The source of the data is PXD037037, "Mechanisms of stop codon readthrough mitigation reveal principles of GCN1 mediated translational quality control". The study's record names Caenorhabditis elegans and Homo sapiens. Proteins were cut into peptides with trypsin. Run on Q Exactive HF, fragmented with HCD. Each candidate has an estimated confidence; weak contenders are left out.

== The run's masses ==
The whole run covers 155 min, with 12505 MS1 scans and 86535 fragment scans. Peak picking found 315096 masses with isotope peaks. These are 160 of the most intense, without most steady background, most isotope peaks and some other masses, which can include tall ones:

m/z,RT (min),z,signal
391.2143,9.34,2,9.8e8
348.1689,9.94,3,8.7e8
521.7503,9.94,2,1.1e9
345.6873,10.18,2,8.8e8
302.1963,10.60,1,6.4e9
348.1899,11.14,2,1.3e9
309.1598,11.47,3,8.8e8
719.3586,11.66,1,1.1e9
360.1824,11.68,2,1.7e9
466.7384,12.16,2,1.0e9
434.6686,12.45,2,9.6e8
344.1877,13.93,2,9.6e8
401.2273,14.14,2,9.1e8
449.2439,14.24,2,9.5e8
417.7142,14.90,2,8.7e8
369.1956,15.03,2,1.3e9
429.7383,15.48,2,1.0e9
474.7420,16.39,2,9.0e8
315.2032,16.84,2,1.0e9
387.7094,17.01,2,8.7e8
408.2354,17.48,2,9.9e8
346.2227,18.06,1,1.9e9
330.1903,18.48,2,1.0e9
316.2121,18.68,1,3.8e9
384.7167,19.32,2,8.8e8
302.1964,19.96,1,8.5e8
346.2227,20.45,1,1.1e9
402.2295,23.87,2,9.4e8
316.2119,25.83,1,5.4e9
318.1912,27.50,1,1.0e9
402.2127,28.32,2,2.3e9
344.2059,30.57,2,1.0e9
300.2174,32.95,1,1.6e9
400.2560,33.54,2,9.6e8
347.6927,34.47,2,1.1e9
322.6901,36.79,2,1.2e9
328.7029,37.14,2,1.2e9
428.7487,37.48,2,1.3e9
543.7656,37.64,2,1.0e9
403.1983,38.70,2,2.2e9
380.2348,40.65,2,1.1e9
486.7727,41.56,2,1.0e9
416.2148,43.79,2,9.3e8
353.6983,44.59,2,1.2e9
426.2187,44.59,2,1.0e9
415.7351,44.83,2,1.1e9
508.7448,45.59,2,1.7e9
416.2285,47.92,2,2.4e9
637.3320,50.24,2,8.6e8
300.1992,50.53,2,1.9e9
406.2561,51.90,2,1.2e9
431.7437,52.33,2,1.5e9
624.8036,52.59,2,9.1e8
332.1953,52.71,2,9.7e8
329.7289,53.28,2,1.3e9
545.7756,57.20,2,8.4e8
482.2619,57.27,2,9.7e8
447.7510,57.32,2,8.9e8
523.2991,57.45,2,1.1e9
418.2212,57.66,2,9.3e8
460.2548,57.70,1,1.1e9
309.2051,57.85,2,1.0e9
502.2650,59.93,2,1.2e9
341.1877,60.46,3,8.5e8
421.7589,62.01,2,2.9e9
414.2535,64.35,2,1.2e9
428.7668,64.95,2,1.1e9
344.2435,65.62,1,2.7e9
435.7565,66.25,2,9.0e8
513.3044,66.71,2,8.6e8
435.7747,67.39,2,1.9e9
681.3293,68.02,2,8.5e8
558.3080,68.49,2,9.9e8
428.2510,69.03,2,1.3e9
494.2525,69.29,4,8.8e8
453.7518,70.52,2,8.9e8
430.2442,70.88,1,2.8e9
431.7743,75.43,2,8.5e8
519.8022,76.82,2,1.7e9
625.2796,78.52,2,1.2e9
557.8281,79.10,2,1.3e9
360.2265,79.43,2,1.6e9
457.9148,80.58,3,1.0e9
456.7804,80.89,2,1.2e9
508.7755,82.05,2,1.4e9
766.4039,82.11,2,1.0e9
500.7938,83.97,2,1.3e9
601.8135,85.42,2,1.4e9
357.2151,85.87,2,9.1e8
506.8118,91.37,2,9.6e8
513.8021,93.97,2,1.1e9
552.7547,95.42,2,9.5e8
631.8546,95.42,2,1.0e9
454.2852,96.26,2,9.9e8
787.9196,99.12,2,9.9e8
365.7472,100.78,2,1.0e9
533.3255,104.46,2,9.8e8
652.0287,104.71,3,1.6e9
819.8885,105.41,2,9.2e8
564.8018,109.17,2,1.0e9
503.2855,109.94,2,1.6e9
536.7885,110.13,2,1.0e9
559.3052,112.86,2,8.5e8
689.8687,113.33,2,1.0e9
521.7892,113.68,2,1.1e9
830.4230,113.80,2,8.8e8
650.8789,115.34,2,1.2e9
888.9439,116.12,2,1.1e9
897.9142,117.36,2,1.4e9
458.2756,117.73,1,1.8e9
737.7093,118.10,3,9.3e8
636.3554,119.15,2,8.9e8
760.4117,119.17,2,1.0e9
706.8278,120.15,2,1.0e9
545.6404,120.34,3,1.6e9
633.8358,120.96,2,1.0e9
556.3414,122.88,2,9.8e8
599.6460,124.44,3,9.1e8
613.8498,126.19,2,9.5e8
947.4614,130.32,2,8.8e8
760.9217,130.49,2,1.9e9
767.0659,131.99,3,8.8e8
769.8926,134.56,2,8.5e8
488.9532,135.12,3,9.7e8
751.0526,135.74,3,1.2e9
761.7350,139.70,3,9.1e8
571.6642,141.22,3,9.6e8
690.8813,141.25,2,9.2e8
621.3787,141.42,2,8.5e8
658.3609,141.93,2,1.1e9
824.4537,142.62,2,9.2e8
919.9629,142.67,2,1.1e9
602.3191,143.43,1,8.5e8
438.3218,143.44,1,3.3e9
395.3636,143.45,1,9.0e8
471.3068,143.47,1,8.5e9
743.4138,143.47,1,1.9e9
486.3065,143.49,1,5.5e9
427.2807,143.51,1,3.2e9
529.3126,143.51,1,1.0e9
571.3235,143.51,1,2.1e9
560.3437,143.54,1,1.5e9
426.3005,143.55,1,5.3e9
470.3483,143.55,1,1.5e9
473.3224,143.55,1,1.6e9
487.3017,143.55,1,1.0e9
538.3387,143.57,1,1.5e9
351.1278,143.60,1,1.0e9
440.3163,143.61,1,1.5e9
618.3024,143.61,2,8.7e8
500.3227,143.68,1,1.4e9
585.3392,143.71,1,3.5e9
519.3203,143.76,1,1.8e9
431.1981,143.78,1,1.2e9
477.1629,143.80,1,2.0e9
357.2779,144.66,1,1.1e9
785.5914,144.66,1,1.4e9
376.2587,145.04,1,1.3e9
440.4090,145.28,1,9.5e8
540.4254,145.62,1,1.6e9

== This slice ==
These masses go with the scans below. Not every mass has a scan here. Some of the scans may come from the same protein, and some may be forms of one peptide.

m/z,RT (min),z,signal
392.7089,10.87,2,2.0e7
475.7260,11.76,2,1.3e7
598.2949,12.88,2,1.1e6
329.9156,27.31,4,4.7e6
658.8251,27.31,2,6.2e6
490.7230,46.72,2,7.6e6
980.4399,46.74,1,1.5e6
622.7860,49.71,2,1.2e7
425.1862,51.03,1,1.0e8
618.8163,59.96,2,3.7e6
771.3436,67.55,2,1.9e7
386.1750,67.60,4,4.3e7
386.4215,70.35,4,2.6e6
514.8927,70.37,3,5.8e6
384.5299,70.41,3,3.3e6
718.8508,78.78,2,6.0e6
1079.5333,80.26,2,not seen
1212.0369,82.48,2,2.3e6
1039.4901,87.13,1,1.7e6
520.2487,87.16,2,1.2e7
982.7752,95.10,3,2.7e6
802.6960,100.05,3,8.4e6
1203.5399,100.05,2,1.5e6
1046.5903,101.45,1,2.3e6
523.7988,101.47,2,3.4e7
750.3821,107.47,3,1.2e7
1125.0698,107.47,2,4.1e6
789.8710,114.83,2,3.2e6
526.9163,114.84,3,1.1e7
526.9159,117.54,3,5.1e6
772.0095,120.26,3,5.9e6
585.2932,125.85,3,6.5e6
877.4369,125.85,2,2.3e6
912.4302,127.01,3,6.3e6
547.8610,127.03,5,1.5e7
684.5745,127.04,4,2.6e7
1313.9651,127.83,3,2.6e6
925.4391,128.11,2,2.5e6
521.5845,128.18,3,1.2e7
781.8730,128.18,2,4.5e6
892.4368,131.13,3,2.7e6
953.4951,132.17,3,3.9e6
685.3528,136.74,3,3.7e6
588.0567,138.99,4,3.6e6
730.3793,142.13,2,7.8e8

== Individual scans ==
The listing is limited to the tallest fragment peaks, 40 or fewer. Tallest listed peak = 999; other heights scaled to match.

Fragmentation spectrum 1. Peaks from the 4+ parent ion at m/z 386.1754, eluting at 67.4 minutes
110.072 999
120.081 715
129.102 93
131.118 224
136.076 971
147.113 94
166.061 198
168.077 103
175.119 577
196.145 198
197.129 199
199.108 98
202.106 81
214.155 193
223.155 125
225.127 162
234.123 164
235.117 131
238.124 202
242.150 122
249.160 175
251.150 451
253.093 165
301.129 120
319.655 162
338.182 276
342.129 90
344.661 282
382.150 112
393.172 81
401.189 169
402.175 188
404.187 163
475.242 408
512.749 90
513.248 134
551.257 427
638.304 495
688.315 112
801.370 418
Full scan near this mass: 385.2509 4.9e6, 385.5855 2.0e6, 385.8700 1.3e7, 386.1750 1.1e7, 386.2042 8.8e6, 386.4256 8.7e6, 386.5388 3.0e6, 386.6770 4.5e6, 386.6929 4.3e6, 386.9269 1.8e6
Assignments: 175.119 = y1 +R | 404.187 = y3 +ND | 551.257 = y4 +F | 688.315 = y5 +H | 344.661 = y5²⁺ | 402.175 = y6²⁺ +D | 251.150 = b2 +LH | 393.172 = y6-H2O²⁺ | 223.155 = a2 | 235.117 = int HP | 253.093 = int DH | 342.129 = int PED | 110.072 = immonium H | 120.081 = immonium F
Suggested sequence: LHPEDFDHFNDR (confidence 99%)

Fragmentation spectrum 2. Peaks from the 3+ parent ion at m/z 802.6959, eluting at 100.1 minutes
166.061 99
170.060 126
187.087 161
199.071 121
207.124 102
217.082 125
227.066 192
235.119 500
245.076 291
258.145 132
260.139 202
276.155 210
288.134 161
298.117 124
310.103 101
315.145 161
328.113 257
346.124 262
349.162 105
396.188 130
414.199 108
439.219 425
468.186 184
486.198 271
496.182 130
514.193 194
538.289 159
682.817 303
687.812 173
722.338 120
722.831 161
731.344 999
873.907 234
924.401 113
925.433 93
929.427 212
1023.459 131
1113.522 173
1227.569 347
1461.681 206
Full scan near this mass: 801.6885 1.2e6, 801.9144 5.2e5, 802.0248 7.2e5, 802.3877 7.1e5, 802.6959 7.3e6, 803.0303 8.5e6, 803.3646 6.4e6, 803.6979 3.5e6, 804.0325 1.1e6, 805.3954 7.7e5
Assignments: 276.155 = y2 +EK | 439.219 = y3 +Y | 538.289 = y4 +V | 1113.522 = y9 | 1227.569 = y10 +N | 682.817 = y11²⁺ +H | 1461.681 = y12 +P | 731.344 = y12²⁺ | 873.907 = y15²⁺ +GLD | 245.076 = b2 +ED | 346.124 = b3 +T | 258.145 = y2-H2O | 722.338 = y12-H2O²⁺ | 722.831 = y12-NH3²⁺ | 929.427 = y16-NH3²⁺ | 227.066 = b2-H2O | 328.113 = b3-H2O | 514.193 = b4-H2O | 217.082 = a2 | 207.124 = int PH-CO | 235.119 = int PH | 260.139 = int TW-CO | 288.134 = int TW | 315.145 = int WQ | 349.162 = int PHN | 414.199 = int QGLD
Suggested sequence: EDTWQGLDPHNSTMQQVYEK (confidence 99%)

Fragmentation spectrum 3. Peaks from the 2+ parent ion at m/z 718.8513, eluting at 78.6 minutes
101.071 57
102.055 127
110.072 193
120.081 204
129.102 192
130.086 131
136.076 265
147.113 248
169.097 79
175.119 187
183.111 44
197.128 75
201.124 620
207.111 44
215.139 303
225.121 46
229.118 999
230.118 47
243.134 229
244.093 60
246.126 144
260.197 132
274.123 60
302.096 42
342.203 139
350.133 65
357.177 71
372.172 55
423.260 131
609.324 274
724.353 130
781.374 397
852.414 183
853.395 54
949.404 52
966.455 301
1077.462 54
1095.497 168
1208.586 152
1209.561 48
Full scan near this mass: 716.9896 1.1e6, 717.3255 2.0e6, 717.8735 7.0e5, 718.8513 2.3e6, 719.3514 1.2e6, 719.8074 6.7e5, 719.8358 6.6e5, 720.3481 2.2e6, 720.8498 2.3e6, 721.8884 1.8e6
Assignments: 147.113 = y1 +K | 260.197 = y2 +L | 423.260 = y3 +Y | 609.324 = y5 +GE | 724.353 = y6 +N(deam) | 781.374 = y7 +G | 852.414 = y8 +A | 966.455 = y9 +N | 1095.497 = y10 +E | 1208.586 = y11 +L | 229.118 = b2 +VE | 342.203 = b3 +L | 129.102 = y1-H2O | 130.086 = y1-NH3 | 201.124 = a2 | 215.139 = int EL-CO | 243.134 = int EL | 244.093 = int EN | 350.133 = int GEY | 357.177 = int LEN | 102.055 = immonium E | 136.076 = immonium Y
Suggested sequence: VELENAGN(deam)GEYLK (confidence 99%)

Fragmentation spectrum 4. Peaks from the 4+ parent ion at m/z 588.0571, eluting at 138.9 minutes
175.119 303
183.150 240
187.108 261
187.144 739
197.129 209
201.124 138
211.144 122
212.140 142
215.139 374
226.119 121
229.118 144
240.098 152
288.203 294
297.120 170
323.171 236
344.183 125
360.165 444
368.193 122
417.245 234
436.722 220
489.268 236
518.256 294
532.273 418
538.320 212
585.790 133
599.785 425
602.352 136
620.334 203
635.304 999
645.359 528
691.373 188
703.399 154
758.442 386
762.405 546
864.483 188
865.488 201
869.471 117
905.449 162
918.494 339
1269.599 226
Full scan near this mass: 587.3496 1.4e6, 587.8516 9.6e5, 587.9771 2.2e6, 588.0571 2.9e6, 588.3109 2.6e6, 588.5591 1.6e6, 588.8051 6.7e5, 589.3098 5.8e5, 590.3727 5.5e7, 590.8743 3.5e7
Assignments: 175.119 = y1 +R | 288.203 = y2 +L | 417.245 = y3 +E | 532.273 = y4 +D | 645.359 = y5 +L | 758.442 = y6 +I | 368.193 = b7²⁺ | 436.722 = b8²⁺ +H | 518.256 = b9²⁺ +Y | 599.785 = b10²⁺ +Y | 1269.599 = b11 +A | 635.304 = b11²⁺ | 869.471 = y7-NH3 | 201.124 = int LD-CO | 226.119 = int PQ | 229.118 = int LD | 323.171 = int PPQ
Suggested sequence: NLHALADHYYAPPQILDELR (confidence 99%)

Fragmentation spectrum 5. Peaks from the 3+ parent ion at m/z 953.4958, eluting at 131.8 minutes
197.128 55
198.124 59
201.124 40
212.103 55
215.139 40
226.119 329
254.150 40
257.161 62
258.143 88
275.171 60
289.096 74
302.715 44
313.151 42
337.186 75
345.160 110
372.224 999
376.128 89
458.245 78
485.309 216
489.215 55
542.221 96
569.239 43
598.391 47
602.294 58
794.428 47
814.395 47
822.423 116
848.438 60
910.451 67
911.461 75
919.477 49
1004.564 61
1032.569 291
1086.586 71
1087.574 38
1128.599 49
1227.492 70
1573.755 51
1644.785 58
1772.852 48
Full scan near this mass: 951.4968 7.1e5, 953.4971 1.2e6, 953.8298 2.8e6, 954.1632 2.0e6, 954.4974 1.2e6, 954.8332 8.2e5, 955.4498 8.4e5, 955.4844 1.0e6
Assignments: 275.171 = y2 +QK | 372.224 = y3 +P | 485.309 = y4 +I | 598.391 = y5 +I | 1086.586 = y9 | 1087.574 = y19²⁺ | 345.160 = b3 +AIC(cam) | 458.245 = b4 +L | 822.423 = b7 +LNH | 919.477 = b8 +P | 1032.569 = b9 +I | 1573.755 = b14 | 1644.785 = b15 +A | 1772.852 = b16 +Q | 257.161 = y2-H2O | 258.143 = y2-NH3 | 814.395 = b15-NH3²⁺ | 794.428 = a7 | 1004.564 = a9 | 198.124 = int PQ-CO | 212.103 = int PN | 226.119 = int PQ | 289.096 = int C(cam)Q | 313.151 = int PNT | 376.128 = int QSC(cam) | 489.215 = int SC(cam)QI | 542.221 = int PNTND
Suggested sequence: AIC(cam)LLNHPIPNTNDAQSC(cam)QIIIPQK (confidence 99%)

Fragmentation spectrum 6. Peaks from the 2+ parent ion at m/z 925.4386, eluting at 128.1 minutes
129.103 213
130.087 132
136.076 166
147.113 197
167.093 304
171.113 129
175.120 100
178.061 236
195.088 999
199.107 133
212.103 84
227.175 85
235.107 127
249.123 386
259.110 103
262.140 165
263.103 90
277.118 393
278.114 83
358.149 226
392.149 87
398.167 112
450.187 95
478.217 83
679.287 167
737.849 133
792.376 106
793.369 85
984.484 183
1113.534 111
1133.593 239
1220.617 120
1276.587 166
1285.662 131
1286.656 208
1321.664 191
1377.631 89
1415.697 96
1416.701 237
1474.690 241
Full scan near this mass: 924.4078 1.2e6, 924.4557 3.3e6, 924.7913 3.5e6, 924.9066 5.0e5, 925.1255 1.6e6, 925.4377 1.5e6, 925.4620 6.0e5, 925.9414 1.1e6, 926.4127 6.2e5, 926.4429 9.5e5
Assignments: 147.113 = y1 +K | 984.484 = y9 | 1113.534 = y10 +E | 1276.587 = y11 +Y | 1377.631 = y12 +T | 1474.690 = y13 +P | 737.849 = y13²⁺ | 277.118 = b2 +EF | 129.103 = y1-H2O | 130.087 = y1-NH3 | 259.110 = b2-H2O | 249.123 = a2 | 136.076 = immonium Y
Suggested sequence: EFVPTYESC(cam)STAAFLK (confidence 90%)

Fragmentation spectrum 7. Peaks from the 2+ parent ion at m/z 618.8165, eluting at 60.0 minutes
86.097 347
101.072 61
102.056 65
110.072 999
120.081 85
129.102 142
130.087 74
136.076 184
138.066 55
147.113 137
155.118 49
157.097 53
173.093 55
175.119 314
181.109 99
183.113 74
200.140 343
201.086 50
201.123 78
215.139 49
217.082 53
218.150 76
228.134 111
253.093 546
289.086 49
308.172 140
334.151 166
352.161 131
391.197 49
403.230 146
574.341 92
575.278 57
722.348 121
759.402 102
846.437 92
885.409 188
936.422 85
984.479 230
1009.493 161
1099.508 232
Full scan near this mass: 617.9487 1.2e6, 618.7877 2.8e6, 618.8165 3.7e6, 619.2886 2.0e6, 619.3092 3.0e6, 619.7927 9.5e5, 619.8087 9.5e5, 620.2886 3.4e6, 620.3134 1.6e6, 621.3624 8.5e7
Assignments: 175.119 = y1 +R | 759.402 = y7 | 1009.493 = y9 +YS | 228.134 = b2 +NI | 391.197 = b3 +Y | 575.278 = b5 +SP | 846.437 = b8 +ATV | 200.140 = a2 | 86.097 = immonium L/I | 102.056 = immonium E | 136.076 = immonium Y
Suggested sequence: NIYSPATVSER (confidence 99%)
Apparently also in the isolation window: HDVYFGDVER [z=2] - 253.093 = b2 | 352.161 = b3 | 403.230 = y3 | 722.348 = y6 | 885.409 = y7 | 984.479 = y8 | 1099.508 = y9

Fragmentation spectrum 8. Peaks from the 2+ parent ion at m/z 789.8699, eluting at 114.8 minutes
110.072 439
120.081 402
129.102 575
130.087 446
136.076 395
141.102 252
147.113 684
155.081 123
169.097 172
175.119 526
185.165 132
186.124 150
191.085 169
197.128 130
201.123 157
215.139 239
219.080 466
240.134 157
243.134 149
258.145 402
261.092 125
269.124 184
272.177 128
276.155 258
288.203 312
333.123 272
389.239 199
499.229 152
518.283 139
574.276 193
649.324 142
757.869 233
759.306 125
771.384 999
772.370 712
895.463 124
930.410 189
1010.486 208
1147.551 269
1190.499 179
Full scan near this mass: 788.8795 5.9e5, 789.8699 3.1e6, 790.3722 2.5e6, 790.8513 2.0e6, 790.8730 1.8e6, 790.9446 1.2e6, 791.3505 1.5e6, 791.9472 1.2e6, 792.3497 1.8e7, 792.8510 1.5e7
Assignments: 147.113 = y1 +K | 276.155 = y2 +E | 389.239 = y3 +L | 518.283 = y4 +E | 649.324 = y5 +M | 895.463 = y7 +FV | 1010.486 = y8 +D | 1147.551 = y9 +H | 574.276 = y9²⁺ | 219.080 = b2 +M(ox)A | 333.123 = b3 +N | 930.410 = b8 | 1190.499 = b10 +ME | 129.102 = y1-H2O | 130.087 = y1-NH3 | 258.145 = y2-H2O | 155.081 = b2-CH4SO | 269.124 = b3-CH4SO | 191.085 = a2 | 757.869 = p-CH4SO²⁺ | 215.139 = int EL-CO | 243.134 = int EL | 261.092 = int ME | 499.229 = int VHDF | 110.072 = immonium H | 120.081 = immonium F
Suggested sequence: M(ox)ANVHDFVMELEK (confidence 99%)

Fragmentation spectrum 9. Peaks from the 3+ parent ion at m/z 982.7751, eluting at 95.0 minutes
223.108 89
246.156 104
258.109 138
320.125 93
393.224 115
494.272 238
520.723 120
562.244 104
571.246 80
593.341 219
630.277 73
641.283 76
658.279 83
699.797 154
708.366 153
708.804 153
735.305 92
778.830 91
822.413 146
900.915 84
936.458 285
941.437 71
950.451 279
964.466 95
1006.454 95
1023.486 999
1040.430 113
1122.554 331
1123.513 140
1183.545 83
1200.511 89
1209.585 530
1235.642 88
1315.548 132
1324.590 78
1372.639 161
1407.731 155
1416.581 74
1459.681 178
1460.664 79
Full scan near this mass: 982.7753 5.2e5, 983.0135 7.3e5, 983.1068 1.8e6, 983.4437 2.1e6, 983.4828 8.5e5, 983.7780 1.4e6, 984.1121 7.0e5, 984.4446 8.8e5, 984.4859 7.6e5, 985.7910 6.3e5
Assignments: 246.156 = y2 +AR | 393.224 = y3 +F | 494.272 = y4 +T | 593.341 = y5 +V | 708.366 = y6 +D | 822.413 = y7 +N | 936.458 = y8 +N | 1023.486 = y9 +S | 1122.554 = y10 +V | 1209.585 = y11 +S | 1372.639 = y12 +Y | 1459.681 = y13 +S | 1200.511 = b11 | 1315.548 = b12 +D | 658.279 = b12²⁺ | 1416.581 = b13 +T | 708.804 = b13²⁺ | 1006.454 = y9-NH3 | 258.109 = b3-H2O | 699.797 = b13-H2O²⁺ | 778.830 = b15-H2O²⁺
Suggested sequence: SSTPATHLEM(ox)EDTASYSVSNNDVTFAR (confidence 99%)

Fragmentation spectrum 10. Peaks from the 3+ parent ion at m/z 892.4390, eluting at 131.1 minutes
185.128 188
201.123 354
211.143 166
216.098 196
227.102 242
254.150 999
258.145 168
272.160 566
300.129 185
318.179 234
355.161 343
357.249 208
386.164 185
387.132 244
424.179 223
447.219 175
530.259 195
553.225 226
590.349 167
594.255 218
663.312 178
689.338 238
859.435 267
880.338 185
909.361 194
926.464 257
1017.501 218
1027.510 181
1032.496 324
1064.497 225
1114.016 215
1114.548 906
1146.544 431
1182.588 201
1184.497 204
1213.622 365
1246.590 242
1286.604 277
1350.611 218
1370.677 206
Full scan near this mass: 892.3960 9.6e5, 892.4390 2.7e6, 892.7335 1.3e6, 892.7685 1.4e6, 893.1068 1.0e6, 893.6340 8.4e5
Assignments: 318.179 = y3 +NGK | 447.219 = y4 +E | 594.255 = y5 +M(ox) | 1246.590 = y11 | 1064.497 = y19²⁺ | 201.123 = b2 +LS | 272.160 = b3 +A | 926.464 = b9 | 530.259 = y5-CH4SO | 1032.496 = y19-CH4SO²⁺ | 254.150 = b3-H2O | 216.098 = int GGT
Suggested sequence: LSAIYGGTYM(ox)LDKPVDEIVM(ox)ENGK (confidence 90%)

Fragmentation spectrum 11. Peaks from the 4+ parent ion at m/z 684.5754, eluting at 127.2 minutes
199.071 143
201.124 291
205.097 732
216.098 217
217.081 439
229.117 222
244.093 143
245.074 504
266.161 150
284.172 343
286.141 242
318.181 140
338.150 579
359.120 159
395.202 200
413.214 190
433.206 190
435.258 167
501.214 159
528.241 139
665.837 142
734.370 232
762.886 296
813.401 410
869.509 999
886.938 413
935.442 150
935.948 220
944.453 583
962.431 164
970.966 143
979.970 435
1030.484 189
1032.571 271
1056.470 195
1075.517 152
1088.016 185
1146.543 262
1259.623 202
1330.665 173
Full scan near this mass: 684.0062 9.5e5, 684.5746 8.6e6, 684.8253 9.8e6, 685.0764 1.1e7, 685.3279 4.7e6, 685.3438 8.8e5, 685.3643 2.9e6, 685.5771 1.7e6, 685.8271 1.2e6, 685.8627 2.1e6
Assignments: 284.172 = y2 +HK | 413.214 = y3 +E | 528.241 = y4 +D | 962.431 = y7 +YRD | 1075.517 = y8 +L | 1146.543 = y9 +A | 1259.623 = y10 +L | 1330.665 = y11 +A | 665.837 = y11²⁺ | 734.370 = y12²⁺ +H | 762.886 = y13²⁺ +G | 813.401 = y14²⁺ +T | 886.938 = y15²⁺ +F | 944.453 = y16²⁺ +D | 979.970 = y17²⁺ +A | 1030.484 = y18²⁺ +T | 205.097 = b2 +FG | 318.181 = b3 +L | 433.206 = b4 +D | 266.161 = y2-H2O | 395.202 = y3-H2O | 935.442 = y16-H2O²⁺ | 935.948 = y16-NH3²⁺ | 970.966 = y17-H2O²⁺ | 201.124 = int LD-CO | 216.098 = int NT | 217.081 = int DE-CO | 229.117 = int LD | 244.093 = int EN | 245.074 = int DE | 286.141 = int GLD | 359.120 = int DEN
Suggested sequence: FGLDENTADFTGHALALYRDDEHK (confidence 99%)

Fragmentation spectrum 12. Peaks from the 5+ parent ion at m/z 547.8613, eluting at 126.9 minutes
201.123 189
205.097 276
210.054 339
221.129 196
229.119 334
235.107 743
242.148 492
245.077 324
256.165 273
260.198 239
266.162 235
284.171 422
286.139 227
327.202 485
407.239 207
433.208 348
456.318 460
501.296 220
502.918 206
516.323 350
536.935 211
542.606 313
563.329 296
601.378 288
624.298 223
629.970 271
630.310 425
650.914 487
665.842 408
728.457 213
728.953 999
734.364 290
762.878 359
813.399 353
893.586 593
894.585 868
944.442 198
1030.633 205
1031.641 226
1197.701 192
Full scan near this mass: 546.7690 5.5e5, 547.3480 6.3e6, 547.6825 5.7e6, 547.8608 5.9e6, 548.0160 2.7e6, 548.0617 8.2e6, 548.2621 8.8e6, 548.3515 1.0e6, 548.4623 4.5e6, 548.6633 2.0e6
Same neutral mass as scan 11, in a different charge state and at about the same time. Shared peaks include that scan's b2, b4, y2, y11²⁺, y12²⁺, y13²⁺, y14²⁺ and y16²⁺.
Assignments: 284.171 = y2 +HK | 665.842 = y11²⁺ | 734.364 = y12²⁺ +H | 762.878 = y13²⁺ +G | 813.399 = y14²⁺ +T | 542.606 = y14³⁺ | 944.442 = y16²⁺ +DF | 629.970 = y16³⁺ | 205.097 = b2 +FG | 433.208 = b4 +LD | 266.162 = y2-H2O | 256.165 = int ALA | 286.139 = int GLD | 630.310 = y16³⁺ M+1
Suggested sequence: FGLDENTADFTGHALALYRDDEHK (confidence 90%)

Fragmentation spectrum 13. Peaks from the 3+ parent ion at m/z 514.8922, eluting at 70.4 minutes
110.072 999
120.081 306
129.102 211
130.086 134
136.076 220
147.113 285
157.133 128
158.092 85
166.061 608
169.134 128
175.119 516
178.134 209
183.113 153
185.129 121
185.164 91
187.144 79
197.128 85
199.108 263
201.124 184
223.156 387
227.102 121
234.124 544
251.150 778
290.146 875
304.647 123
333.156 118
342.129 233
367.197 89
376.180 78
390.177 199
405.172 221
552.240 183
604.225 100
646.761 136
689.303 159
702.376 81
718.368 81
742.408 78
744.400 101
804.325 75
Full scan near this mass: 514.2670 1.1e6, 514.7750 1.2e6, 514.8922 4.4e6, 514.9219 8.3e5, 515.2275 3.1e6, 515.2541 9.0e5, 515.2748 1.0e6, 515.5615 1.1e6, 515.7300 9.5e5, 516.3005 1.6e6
Compared with scan 1, the neutral mass is about 0.98 Da heavier. Recurring here: scan 1's b2 and y1. Moved by the same mass: scan 1's y3 to 405.172, y4 to 552.240, y5 to 689.303.
Assignments: 175.119 = y1 +R | 290.146 = y2 +D | 405.172 = y3 +N(deam) | 552.240 = y4 +F | 689.303 = y5 +H | 804.325 = y6 +D | 646.761 = y10²⁺ | 251.150 = b2 +LH | 158.092 = y1-NH3 | 223.156 = a2 | 199.108 = int PE-CO | 227.102 = int PE | 342.129 = int PED | 604.225 = int PEDFD | 110.072 = immonium H | 120.081 = immonium F
Suggested sequence: LHPEDFDHFN(deam)DR (confidence 99%)

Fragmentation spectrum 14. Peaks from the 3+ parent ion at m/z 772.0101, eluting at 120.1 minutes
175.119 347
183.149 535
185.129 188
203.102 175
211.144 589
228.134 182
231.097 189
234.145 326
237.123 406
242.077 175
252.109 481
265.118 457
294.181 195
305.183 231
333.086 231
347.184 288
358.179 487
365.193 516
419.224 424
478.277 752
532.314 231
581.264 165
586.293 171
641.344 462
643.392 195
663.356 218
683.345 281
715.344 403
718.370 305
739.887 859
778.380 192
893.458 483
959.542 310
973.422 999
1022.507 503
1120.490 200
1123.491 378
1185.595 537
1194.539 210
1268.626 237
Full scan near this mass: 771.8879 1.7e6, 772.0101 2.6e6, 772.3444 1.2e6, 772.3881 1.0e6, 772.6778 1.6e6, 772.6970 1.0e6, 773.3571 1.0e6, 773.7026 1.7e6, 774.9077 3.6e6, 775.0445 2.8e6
Assignments: 234.145 = y2 +SK | 305.183 = y3 +A | 419.224 = y4 +N | 532.314 = y5 +L | 663.356 = y6 +M | 778.380 = y7 +D | 1123.491 = y10 +TED | 1194.539 = y11 +A | 252.109 = b2 +HN | 365.193 = b3 +I | 478.277 = b4 +L | 641.344 = b5 +Y | 973.422 = b8 +GC(cam)D | 1120.490 = b9 +F | 347.184 = b3-H2O | 203.102 = int TE-CO | 228.134 = int NI | 231.097 = int TE | 333.086 = int GC(cam)D
Suggested sequence: HNILYGC(cam)DFATEDDMLNASK (confidence 99%)

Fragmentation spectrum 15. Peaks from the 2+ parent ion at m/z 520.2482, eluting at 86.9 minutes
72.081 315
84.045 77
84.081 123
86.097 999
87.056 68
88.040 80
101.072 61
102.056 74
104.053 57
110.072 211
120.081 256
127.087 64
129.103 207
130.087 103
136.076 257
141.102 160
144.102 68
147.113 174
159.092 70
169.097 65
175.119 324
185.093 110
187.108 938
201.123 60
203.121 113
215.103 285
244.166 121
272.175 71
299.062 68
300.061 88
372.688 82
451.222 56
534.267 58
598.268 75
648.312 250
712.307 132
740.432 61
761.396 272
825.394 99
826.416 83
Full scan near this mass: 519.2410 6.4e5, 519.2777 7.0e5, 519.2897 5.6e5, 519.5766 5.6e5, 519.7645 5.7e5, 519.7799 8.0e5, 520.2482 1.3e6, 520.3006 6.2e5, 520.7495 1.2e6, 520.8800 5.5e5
Assignments: 175.119 = y1 +R | 598.268 = y4 +M(ox)FE | 712.307 = y5 +N | 825.394 = y6 +L | 215.103 = b2 +DV | 534.267 = y4-CH4SO | 648.312 = y5-CH4SO | 761.396 = y6-CH4SO | 88.040 = a1 | 187.108 = a2 | 72.081 = immonium V | 84.045 = immonium E-H2O | 86.097 = immonium L/I | 87.056 = immonium N | 102.056 = immonium E | 104.053 = immonium M | 120.081 = immonium F
Suggested sequence: DVLNM(ox)FER (confidence 99%)

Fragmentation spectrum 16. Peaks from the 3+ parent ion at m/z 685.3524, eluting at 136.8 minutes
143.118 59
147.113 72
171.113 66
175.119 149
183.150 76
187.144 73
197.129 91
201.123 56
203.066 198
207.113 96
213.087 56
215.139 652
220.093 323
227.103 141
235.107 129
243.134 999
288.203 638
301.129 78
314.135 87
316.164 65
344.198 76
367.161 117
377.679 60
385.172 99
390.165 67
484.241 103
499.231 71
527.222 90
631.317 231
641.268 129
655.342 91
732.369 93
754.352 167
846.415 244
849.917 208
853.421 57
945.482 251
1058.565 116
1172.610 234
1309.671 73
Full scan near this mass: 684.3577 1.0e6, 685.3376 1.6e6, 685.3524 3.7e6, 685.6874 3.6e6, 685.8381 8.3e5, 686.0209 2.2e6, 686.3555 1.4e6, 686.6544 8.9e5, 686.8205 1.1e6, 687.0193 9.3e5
Assignments: 175.119 = y1 +R | 288.203 = y2 +L | 631.317 = y5 +PMD | 316.164 = y5²⁺ | 732.369 = y6 +T | 846.415 = y7 +N | 945.482 = y8 +V | 1058.565 = y9 +I | 1172.610 = y10 +N | 1309.671 = y11 +H | 655.342 = y11²⁺ | 849.917 = y14²⁺ +PEY | 243.134 = b2 +LE | 215.139 = a2 | 227.103 = int PE | 301.129 = int YH | 390.165 = int PEY | 527.222 = int PEYH | 641.268 = int PEYHN | 754.352 = int PEYHNI
Suggested sequence: LEIPEYHNIVNTPMDLR (confidence 99%)

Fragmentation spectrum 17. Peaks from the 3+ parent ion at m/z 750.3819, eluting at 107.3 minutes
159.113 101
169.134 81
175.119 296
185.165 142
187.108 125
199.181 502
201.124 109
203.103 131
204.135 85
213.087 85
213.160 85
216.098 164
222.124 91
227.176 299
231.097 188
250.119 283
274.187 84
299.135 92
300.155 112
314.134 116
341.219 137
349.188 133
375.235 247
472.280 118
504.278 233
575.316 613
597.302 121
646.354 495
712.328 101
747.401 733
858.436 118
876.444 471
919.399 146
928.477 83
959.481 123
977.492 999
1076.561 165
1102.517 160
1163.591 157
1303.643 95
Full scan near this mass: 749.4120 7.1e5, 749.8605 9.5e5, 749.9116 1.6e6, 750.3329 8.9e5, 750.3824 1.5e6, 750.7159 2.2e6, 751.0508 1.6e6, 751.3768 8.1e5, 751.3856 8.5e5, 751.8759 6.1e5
Assignments: 175.119 = y1 +R | 274.187 = y2 +V | 375.235 = y3 +T | 504.278 = y4 +E | 575.316 = y5 +A | 646.354 = y6 +A | 747.401 = y7 +T | 876.444 = y8 +E | 977.492 = y9 +T | 1076.561 = y10 +V | 1163.591 = y11 +S | 227.176 = b2 +LL | 341.219 = b3 +N | 928.477 = b9 | 858.436 = y8-H2O | 959.481 = y9-H2O | 1303.643 = y13-H2O | 199.181 = a2 | 159.113 = int SV-CO | 187.108 = int SV | 201.124 = int VT | 203.103 = int TT | 213.087 = int TE-H2O | 216.098 = int NT | 231.097 = int TE
Suggested sequence: LLNTTAENAGTSVTETAAETVR (confidence 99%)

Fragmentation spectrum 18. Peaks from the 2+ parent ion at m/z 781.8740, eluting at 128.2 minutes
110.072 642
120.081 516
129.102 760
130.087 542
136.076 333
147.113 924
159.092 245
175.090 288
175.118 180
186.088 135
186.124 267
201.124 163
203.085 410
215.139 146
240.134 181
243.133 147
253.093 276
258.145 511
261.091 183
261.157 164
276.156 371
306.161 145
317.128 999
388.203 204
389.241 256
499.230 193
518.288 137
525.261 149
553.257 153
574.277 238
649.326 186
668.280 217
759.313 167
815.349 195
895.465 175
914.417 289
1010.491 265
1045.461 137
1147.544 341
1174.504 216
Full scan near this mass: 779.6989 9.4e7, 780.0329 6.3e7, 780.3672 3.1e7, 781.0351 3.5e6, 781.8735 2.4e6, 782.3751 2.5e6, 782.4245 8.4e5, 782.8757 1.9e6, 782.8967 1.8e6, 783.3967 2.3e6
Against scan 8, this peptide measures about 15.99 Da lighter. The peaks in common include that scan's y2, y3, y4, y5, y7, y8, y9 and y9²⁺. Moved by the same mass: scan 8's b2 to 203.085, b3 to 317.128, b8 to 914.417, b10 to 1174.504.
Assignments: 147.113 = y1 +K | 276.156 = y2 +E | 389.241 = y3 +L | 518.288 = y4 +E | 649.326 = y5 +M | 895.465 = y7 +FV | 1010.491 = y8 +D | 1147.544 = y9 +H | 574.277 = y9²⁺ | 203.085 = b2 +MA | 317.128 = b3 +N | 553.257 = b5 +VH | 668.280 = b6 +D | 815.349 = b7 +F | 914.417 = b8 +V | 1045.461 = b9 +M | 1174.504 = b10 +E | 129.102 = y1-H2O | 130.087 = y1-NH3 | 258.145 = y2-H2O | 175.090 = a2 | 525.261 = a5 | 186.088 = int AN | 215.139 = int EL-CO | 243.133 = int EL | 253.093 = int HD | 261.091 = int ME | 499.230 = int VHDF | 110.072 = immonium H | 120.081 = immonium F
Suggested sequence: MANVHDFVMELEK (confidence 99%)

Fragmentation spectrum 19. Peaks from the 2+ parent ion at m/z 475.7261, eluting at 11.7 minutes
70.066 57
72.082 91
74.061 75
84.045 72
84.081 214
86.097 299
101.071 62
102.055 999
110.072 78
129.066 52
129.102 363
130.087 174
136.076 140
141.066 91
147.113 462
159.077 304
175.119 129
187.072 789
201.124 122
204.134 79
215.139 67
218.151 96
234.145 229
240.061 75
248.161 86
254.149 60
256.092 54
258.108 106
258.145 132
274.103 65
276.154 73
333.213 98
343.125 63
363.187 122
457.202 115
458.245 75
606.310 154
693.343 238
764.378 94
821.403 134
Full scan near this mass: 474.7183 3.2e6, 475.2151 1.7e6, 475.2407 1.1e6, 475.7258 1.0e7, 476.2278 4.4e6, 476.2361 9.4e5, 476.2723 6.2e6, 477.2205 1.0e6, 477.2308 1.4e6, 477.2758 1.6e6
Assignments: 175.119 = y1 +R | 606.310 = y5 | 693.343 = y6 +S | 764.378 = y7 +A | 821.403 = y8 +G | 187.072 = b2 +EG | 258.108 = b3 +A | 102.055 = a1 | 159.077 = a2 | 101.071 = int GA-CO | 129.066 = int GA | 84.045 = immonium E-H2O
Suggested sequence: EGASGRSMR (confidence 40%)

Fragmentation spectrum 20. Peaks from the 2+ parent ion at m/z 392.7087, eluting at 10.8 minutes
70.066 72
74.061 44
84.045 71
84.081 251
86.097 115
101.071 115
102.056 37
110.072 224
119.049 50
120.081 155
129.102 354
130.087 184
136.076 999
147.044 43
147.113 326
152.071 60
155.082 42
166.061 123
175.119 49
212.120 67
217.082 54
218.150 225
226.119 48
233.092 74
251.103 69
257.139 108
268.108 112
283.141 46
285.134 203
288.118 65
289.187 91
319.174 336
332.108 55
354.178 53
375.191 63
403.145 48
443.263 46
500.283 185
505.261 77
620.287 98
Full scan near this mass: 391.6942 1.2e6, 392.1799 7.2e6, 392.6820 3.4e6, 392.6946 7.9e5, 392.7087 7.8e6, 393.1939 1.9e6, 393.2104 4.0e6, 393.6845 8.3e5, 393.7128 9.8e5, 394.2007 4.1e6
Assignments: 147.113 = y1 +K | 218.150 = y2 +A | 443.263 = y4 +PQ | 500.283 = y5 +G | 319.174 = y6²⁺ +H | 285.134 = b2 +FH | 129.102 = y1-H2O | 130.087 = y1-NH3 | 257.139 = a2 | 283.141 = int GPQ | 354.178 = int GPQA | 70.066 = immonium P | 84.045 = immonium Q-NH3 | 84.081 = immonium K-NH3 | 101.071 = immonium Q | 110.072 = immonium H | 120.081 = immonium F
Suggested sequence: FHGPQAK (confidence 99%)

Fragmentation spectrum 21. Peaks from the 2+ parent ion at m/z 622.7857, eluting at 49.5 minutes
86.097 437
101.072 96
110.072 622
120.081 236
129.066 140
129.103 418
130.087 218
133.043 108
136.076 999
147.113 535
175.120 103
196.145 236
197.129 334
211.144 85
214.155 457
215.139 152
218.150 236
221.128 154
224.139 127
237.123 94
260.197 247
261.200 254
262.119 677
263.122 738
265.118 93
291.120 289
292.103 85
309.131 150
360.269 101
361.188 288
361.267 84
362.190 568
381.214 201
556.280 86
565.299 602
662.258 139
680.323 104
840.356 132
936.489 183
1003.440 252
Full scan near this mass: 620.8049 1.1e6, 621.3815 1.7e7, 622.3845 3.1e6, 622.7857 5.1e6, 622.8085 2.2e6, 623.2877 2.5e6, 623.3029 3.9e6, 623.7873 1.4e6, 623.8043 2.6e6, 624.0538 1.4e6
Assignments: 147.113 = y1 +K | 218.150 = y2 +A | 381.214 = y3 +Y | 565.299 = y5 +PS | 680.323 = y6 +D | 840.356 = y7 +C(cam) | 129.103 = y1-H2O | 130.087 = y1-NH3 | 224.139 = b2-H2O | 662.258 = b5-H2O | 101.072 = a1 | 214.155 = a2 | 86.097 = immonium L/I | 133.043 = immonium C(cam) | 136.076 = immonium Y
Suggested sequence: QIYC(cam)DPSYAK (confidence 99%)

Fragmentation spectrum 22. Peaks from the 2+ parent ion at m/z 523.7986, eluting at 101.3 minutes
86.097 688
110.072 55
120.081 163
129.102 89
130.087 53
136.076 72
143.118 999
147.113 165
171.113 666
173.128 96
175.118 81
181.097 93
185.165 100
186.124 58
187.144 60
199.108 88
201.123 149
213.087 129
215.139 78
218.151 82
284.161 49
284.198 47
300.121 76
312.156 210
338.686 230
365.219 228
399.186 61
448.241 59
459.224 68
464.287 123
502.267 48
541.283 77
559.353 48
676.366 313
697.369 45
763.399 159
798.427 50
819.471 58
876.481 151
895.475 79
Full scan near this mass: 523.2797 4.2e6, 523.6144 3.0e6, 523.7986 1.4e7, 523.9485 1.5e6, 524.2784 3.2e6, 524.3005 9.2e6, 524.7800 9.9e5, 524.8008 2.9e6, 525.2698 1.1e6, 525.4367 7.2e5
Assignments: 147.113 = y1 +K | 218.151 = y2 +A | 365.219 = y3 +F | 464.287 = y4 +V | 676.366 = y6 +PD | 338.686 = y6²⁺ | 763.399 = y7 +S | 876.481 = y8 +L | 171.113 = b2 +AV | 284.198 = b3 +L | 129.102 = y1-H2O | 130.087 = y1-NH3 | 201.123 = y2-NH3 | 143.118 = a2 | 213.087 = int PD | 300.121 = int SPD | 312.156 = int PDV | 399.186 = int SPDV | 459.224 = int PDVF | 86.097 = immonium L/I | 120.081 = immonium F
Suggested sequence: AVLSPDVFAK (confidence 99%)

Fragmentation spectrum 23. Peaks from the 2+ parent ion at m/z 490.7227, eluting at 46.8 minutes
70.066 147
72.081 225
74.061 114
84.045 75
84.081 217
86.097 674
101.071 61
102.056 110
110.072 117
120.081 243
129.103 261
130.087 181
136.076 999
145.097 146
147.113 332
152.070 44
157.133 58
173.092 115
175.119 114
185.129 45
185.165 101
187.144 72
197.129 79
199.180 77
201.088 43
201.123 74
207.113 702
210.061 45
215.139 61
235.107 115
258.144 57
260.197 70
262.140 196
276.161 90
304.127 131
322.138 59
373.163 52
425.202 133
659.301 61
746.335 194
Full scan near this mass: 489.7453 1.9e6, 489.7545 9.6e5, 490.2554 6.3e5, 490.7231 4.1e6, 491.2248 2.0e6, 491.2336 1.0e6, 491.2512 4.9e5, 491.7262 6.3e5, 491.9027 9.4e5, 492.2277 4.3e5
Assignments: 147.113 = y1 +K | 262.140 = y2 +D | 425.202 = y3 +Y | 659.301 = y5 +SF | 746.335 = y6 +S | 235.107 = b2 +AY | 322.138 = b3 +S | 129.103 = y1-H2O | 130.087 = y1-NH3 | 304.127 = b3-H2O | 207.113 = a2 | 84.081 = immonium K-NH3 | 120.081 = immonium F | 136.076 = immonium Y
Suggested sequence: AYSSFYDK (confidence 99%)

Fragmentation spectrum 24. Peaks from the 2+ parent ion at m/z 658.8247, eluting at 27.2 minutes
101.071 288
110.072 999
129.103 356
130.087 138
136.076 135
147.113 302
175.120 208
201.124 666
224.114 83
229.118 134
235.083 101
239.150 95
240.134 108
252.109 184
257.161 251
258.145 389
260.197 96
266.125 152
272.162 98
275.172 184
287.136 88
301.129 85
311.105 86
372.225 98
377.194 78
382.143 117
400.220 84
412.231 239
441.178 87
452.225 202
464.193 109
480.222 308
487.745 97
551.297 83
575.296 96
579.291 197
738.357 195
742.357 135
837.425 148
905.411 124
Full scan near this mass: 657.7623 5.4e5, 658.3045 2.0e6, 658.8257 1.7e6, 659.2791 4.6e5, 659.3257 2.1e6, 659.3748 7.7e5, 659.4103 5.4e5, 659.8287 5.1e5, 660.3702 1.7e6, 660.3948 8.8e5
Assignments: 147.113 = y1 +K | 275.172 = y2 +Q | 412.231 = y3 +H | 575.296 = y4 +Y | 738.357 = y5 +Y | 837.425 = y6 +V | 487.745 = y7²⁺ +H | 229.118 = b2 +DI | 480.222 = b4 +NH | 579.291 = b5 +V | 742.357 = b6 +Y | 905.411 = b7 +Y | 129.103 = y1-H2O | 130.087 = y1-NH3 | 257.161 = y2-H2O | 258.145 = y2-NH3 | 201.124 = a2 | 452.225 = a4 | 551.297 = a5 | 224.114 = int NH-CO | 252.109 = int NH | 266.125 = int HQ | 301.129 = int YH | 464.193 = int YYH | 101.071 = immonium Q | 110.072 = immonium H | 136.076 = immonium Y
Suggested sequence: DINHVYYHQK (confidence 99%)

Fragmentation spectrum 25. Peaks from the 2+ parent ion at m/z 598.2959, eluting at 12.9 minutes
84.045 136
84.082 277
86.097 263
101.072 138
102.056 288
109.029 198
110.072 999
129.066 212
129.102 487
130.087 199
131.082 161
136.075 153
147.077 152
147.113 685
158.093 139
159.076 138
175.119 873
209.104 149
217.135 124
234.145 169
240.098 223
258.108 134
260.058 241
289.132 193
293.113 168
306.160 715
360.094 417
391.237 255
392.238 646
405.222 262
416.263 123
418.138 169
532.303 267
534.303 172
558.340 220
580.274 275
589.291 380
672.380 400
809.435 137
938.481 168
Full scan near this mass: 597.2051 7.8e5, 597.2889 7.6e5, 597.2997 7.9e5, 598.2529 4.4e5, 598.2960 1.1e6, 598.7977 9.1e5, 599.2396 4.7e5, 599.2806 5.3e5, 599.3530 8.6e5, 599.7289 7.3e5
Assignments: 175.119 = y1 +R | 416.263 = y3 +LQ | 558.340 = y5 +AA | 672.380 = y6 +N | 809.435 = y7 +H | 405.222 = y7²⁺ | 938.481 = y8 +E | 258.108 = b2 +EQ | 158.093 = y1-NH3 | 240.098 = b2-H2O | 102.056 = a1 | 589.291 = p-H2O²⁺ | 84.045 = immonium E-H2O | 86.097 = immonium L/I | 101.072 = immonium Q | 110.072 = immonium H
Suggested sequence: EQEHNAALQR (confidence 99%)

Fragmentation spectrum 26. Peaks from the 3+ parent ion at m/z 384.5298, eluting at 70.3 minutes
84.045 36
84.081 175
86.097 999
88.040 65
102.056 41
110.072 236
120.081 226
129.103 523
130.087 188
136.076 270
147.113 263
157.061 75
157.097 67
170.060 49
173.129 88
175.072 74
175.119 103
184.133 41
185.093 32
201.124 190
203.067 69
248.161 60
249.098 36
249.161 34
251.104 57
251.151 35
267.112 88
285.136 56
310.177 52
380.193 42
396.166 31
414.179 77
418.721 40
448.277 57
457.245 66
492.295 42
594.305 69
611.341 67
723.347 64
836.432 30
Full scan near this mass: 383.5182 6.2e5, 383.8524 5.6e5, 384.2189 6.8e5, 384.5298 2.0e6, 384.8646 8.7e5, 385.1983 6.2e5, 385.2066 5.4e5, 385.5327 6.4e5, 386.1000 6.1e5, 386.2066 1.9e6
Assignments: 147.113 = y1 +K | 310.177 = y2 +Y | 457.245 = y3 +F | 594.305 = y4 +H | 723.347 = y5 +E | 836.432 = y6 +I | 418.721 = y6²⁺ | 201.124 = b2 +LS | 129.103 = y1-H2O | 130.087 = y1-NH3 | 173.129 = a2 | 175.072 = int SD-CO | 203.067 = int SD | 285.136 = int HF | 380.193 = int IEH | 396.166 = int EHF-H2O | 414.179 = int EHF | 84.045 = immonium E-H2O | 84.081 = immonium K-NH3 | 86.097 = immonium L/I | 88.040 = immonium D | 102.056 = immonium E | 110.072 = immonium H | 120.081 = immonium F | 136.076 = immonium Y
Suggested sequence: LSDIEHFYK (confidence 99%)

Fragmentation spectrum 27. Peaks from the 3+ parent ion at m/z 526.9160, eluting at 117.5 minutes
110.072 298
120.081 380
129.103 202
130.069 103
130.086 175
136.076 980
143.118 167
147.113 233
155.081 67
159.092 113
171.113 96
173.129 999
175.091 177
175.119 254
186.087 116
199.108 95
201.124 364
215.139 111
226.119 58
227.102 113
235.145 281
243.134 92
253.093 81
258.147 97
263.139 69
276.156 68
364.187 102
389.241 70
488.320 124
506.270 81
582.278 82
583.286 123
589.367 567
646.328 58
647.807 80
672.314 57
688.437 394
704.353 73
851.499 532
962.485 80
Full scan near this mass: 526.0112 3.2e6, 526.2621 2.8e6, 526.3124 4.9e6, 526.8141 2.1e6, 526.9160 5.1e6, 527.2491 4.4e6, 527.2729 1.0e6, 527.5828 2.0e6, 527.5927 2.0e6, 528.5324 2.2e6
The same neutral mass as scan 8, at another charge, but 3 min later. A modification may sit on another residue here, which would move the fragments between the two sites. Recurring here: that scan's y1, y2 and y3.
Assignments: 147.113 = y1 +K | 276.156 = y2 +E | 389.241 = y3 +L | 582.278 = y9²⁺ | 129.103 = y1-H2O | 130.086 = y1-NH3 | 258.147 = y2-H2O | 130.069 = y2-NH3²⁺ | 962.485 = y8-CH4SO | 175.091 = a2 | 110.072 = immonium H | 120.081 = immonium F
Suggested sequence: MANVHDFVM(ox)ELEK (confidence 85%)

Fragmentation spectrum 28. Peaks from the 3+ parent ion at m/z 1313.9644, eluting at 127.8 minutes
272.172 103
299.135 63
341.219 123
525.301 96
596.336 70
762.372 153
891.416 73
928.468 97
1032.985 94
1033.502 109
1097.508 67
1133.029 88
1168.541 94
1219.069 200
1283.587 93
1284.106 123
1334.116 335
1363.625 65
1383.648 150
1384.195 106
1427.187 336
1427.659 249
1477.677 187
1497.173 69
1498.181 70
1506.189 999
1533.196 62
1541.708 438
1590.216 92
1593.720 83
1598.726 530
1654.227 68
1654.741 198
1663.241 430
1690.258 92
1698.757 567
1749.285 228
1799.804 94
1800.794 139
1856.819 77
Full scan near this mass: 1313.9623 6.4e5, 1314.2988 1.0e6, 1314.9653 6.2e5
Assignments: 272.172 = y2 +PR | 762.372 = y8 | 891.416 = y9 +E | 1363.625 = y14 | 1593.720 = y16 +TE | 1032.985 = y20²⁺ | 1097.508 = y21²⁺ +E | 1133.029 = y22²⁺ +A | 1168.541 = y23²⁺ +A | 1219.069 = y24²⁺ +T | 1283.587 = y25²⁺ +E | 1334.116 = y26²⁺ +T | 1383.648 = y27²⁺ +V | 1427.187 = y28²⁺ +S | 1477.677 = y29²⁺ +T | 1506.189 = y30²⁺ +G | 1541.708 = y31²⁺ +A | 1598.726 = y32²⁺ +N | 1663.241 = y33²⁺ +E | 1698.757 = y34²⁺ +A | 1749.285 = y35²⁺ +T | 1799.804 = y36²⁺ +T | 1856.819 = y37²⁺ +N | 341.219 = b3 +LLN | 928.468 = b9 | 1497.173 = y30-H2O²⁺ | 1533.196 = y31-NH3²⁺ | 1590.216 = y32-NH3²⁺ | 1654.227 = y33-H2O²⁺ | 1654.741 = y33-NH3²⁺ | 1690.258 = y34-NH3²⁺ | 525.301 = b5-H2O | 596.336 = b6-H2O
Suggested sequence: LLNTTAENAGTSVTETAAETVRDTETASNVESGSSTAPR as its M+1 isotope (confidence 99%)

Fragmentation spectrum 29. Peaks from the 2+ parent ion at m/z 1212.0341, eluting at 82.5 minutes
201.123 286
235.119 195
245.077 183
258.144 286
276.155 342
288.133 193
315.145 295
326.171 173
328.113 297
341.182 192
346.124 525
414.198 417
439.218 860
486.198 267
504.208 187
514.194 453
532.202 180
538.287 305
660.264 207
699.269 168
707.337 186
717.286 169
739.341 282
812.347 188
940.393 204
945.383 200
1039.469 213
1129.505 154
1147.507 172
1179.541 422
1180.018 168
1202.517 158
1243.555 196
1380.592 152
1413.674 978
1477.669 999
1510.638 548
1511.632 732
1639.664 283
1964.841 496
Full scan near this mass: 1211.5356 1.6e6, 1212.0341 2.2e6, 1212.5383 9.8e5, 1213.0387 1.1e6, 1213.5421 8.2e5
Assignments: 276.155 = y2 +EK | 439.218 = y3 +Y | 538.287 = y4 +V | 1129.505 = y9 | 1243.555 = y10 +N | 1477.669 = y12 +PH | 739.341 = y12²⁺ | 245.077 = b2 +ED | 346.124 = b3 +T | 532.202 = b4 +W | 660.264 = b5 +Q | 717.286 = b6 +G | 945.383 = b8 +LD | 1380.592 = b12 | 258.144 = y2-H2O | 1413.674 = y12-CH4SO | 707.337 = y12-CH4SO²⁺ | 328.113 = b3-H2O | 514.194 = b4-H2O | 699.269 = b6-H2O | 812.347 = b7-H2O | 504.208 = a4 | 1179.541 = p-CH4SO²⁺ | 1202.517 = p-H2O²⁺ | 235.119 = int PH | 288.133 = int TW | 315.145 = int WQ | 326.171 = int LDP | 414.198 = int QGLD
Suggested sequence: EDTWQGLDPHNSTM(ox)QQVYEK as its M+1 isotope (confidence 99%)

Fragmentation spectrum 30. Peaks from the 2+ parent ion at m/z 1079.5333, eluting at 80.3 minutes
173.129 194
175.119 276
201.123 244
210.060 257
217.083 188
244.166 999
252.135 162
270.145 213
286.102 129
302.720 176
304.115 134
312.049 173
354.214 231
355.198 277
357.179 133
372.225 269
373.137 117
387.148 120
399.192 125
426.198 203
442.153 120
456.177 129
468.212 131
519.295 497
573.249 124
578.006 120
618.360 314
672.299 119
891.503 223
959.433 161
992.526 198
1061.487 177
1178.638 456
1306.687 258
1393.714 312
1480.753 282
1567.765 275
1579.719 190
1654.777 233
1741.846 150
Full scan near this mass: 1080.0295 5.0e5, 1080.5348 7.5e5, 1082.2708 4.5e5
Assignments: 244.166 = y2 +PK | 372.225 = y3 +Q | 519.295 = y4 +F | 618.360 = y5 +V | 891.503 = y8 +SSV | 992.526 = y9 +T | 1178.638 = y11 +VS | 1306.687 = y12 +Q | 1393.714 = y13 +S | 1480.753 = y14 +S | 1741.846 = y17 +SSS | 201.123 = b2 +VT | 354.214 = y3-H2O | 355.198 = y3-NH3 | 270.145 = b3-H2O | 399.192 = b4-H2O | 573.249 = b6-H2O | 1061.487 = b11-H2O | 173.129 = a2 | 217.083 = int SE | 286.102 = int SES-H2O | 304.115 = int SES
Suggested sequence: VTSESSSSSQVSTSSVVFQPK (confidence 99%)

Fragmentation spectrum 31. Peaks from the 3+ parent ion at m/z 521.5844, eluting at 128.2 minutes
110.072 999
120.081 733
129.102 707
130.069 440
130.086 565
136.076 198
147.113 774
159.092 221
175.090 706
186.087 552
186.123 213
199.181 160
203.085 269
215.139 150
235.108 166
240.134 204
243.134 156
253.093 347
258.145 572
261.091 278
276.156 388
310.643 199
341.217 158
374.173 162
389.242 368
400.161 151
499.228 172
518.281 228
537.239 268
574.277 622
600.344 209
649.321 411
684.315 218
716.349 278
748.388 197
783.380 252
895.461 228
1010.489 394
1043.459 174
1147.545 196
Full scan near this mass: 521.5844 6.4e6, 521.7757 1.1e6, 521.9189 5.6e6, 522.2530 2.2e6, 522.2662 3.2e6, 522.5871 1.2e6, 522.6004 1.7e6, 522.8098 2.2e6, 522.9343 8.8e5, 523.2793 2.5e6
Same neutral mass as scan 18, in a different charge state and at about the same time. The peaks in common include scan 18's y2, y3, y4, y5, y7, y8, y9 and y9²⁺.
Assignments: 147.113 = y1 +K | 276.156 = y2 +E | 389.242 = y3 +L | 518.281 = y4 +E | 649.321 = y5 +M | 748.388 = y6 +V | 895.461 = y7 +F | 1010.489 = y8 +D | 1147.545 = y9 +H | 574.277 = y9²⁺ | 716.349 = y12²⁺ +ANV | 203.085 = b2 +MA | 129.102 = y1-H2O | 130.086 = y1-NH3 | 258.145 = y2-H2O | 130.069 = y2-NH3²⁺ | 175.090 = a2 | 186.087 = int AN | 215.139 = int EL-CO | 243.134 = int EL | 253.093 = int HD | 261.091 = int ME | 374.173 = int MEL | 400.161 = int HDF | 499.228 = int VHDF | 110.072 = immonium H | 120.081 = immonium F
Suggested sequence: MANVHDFVMELEK (confidence 99%)

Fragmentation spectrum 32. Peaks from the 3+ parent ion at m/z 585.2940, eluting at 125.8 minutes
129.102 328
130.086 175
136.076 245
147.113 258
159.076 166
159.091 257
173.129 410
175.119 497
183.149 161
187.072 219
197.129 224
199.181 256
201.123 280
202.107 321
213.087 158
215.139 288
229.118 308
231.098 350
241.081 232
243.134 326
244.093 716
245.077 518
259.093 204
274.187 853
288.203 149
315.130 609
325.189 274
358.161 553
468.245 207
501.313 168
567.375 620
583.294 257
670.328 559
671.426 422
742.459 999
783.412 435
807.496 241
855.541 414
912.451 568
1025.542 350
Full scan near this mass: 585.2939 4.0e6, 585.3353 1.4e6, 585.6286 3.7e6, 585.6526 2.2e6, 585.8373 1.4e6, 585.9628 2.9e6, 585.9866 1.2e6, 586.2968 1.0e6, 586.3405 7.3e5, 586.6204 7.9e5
Assignments: 175.119 = y1 +R | 274.187 = y2 +V | 583.294 = y5 +GHD | 670.328 = y6 +S | 783.412 = y7 +L | 912.451 = y8 +E | 1025.542 = y9 +I | 259.093 = b2 +EE | 241.081 = b2-H2O | 231.098 = a2 | 358.161 = int ELD
Suggested sequence: EELDEIIELSGHDVR (confidence 99%)

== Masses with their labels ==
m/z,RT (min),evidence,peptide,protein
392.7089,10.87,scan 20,FHGPQAK,gdi-1
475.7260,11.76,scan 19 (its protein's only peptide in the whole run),EGASGRSMR (only a guess),"TTC39B, if the peptide is right (rests on one peptide)"
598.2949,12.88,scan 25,EQEHNAALQR,bet-2
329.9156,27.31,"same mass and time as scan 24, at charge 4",DINHVYYHQK,haf-2
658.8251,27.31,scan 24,DINHVYYHQK,haf-2
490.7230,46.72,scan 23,AYSSFYDK,haf-2
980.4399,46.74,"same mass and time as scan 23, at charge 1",AYSSFYDK,haf-2
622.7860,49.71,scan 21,QIYC(cam)DPSYAK,gdi-1
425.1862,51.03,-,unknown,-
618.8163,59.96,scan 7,NIYSPATVSER,bet-2
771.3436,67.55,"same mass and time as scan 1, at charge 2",LHPEDFDHFNDR,nduc-2
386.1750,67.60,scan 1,LHPEDFDHFNDR,nduc-2
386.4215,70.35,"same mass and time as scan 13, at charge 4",LHPEDFDHFN(deam)DR,nduc-2
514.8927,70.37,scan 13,LHPEDFDHFN(deam)DR,nduc-2
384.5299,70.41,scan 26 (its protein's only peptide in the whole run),LSDIEHFYK,pro-3 (rests on one peptide)
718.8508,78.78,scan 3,VELENAGN(deam)GEYLK,cpt-2
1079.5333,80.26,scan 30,VTSESSSSSQVSTSSVVFQPK,rfc-1
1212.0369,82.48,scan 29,EDTWQGLDPHNSTM(ox)QQVYEK as its M+1 isotope,gdi-1
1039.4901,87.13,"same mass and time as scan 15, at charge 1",DVLNM(ox)FER,gdi-1
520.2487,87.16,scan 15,DVLNM(ox)FER,gdi-1
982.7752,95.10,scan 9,SSTPATHLEM(ox)EDTASYSVSNNDVTFAR,Y45G12B.2
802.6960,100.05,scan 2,EDTWQGLDPHNSTMQQVYEK,gdi-1
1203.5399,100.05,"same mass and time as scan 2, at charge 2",EDTWQGLDPHNSTMQQVYEK,gdi-1
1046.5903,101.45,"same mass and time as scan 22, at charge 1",AVLSPDVFAK,cpt-2
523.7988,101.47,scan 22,AVLSPDVFAK,cpt-2
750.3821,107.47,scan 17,LLNTTAENAGTSVTETAAETVR,haf-2
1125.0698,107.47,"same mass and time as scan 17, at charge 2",LLNTTAENAGTSVTETAAETVR,haf-2
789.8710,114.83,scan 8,M(ox)ANVHDFVMELEK,haf-2
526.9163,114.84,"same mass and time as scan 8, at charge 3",M(ox)ANVHDFVMELEK,haf-2
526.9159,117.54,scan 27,MANVHDFVM(ox)ELEK,haf-2
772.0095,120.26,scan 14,HNILYGC(cam)DFATEDDMLNASK,haf-2
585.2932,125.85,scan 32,EELDEIIELSGHDVR,rfc-1
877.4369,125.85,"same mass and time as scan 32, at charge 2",EELDEIIELSGHDVR,rfc-1
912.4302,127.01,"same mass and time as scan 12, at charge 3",FGLDENTADFTGHALALYRDDEHK,gdi-1
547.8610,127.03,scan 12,FGLDENTADFTGHALALYRDDEHK,gdi-1
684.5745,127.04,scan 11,FGLDENTADFTGHALALYRDDEHK,gdi-1
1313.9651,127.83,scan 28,LLNTTAENAGTSVTETAAETVRDTETASNVESGSSTAPR as its M+1 isotope,haf-2
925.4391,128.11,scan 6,EFVPTYESC(cam)STAAFLK,cpt-2
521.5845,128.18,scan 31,MANVHDFVMELEK,haf-2
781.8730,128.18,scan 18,MANVHDFVMELEK,haf-2
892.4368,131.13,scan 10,LSAIYGGTYM(ox)LDKPVDEIVM(ox)ENGK,gdi-1
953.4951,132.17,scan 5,AIC(cam)LLNHPIPNTNDAQSC(cam)QIIIPQK,gdi-1
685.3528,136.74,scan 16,LEIPEYHNIVNTPMDLR,bet-2
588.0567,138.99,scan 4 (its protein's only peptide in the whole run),NLHALADHYYAPPQILDELR,nobh-1 (rests on one peptide)
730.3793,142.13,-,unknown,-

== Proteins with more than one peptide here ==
- Scans 2, 5, 10, 11, 12, 15, 20, 21 and 29: 7 peptides of Rab GDP dissociation inhibitor (gdi-1, Q2V4S2). These scans cover residues 56-62, 156-199, 242-265, 280-289, 301-325 and 432-439 of its 459 residues.
- Scans 3, 6 and 22: 3 peptides of Calponin-homology (CH) domain-containing protein (cpt-2, G5ECS9). These scans cover residues 63-72, 298-310 and 475-490 of its 646 residues.
- Scans 7, 16 and 25: 3 peptides of Bromo domain-containing protein (bet-2, Q20947). These scans cover residues 316-332, 830-840 and 1165-1174 of its 1209 residues.
- Scans 8, 14, 17, 18, 23, 24, 27, 28 and 31: 6 peptides of ABC-type antigen peptide transporter (haf-2, O02086). These scans cover residues 152-190, 368-375, 594-603 and 620-652 of its 773 residues.
- Scans 30 and 32: 2 peptides of Replication factor C subunit 1 (rfc-1, Q18841). These scans cover residues 250-270 and 497-511 of its 839 residues.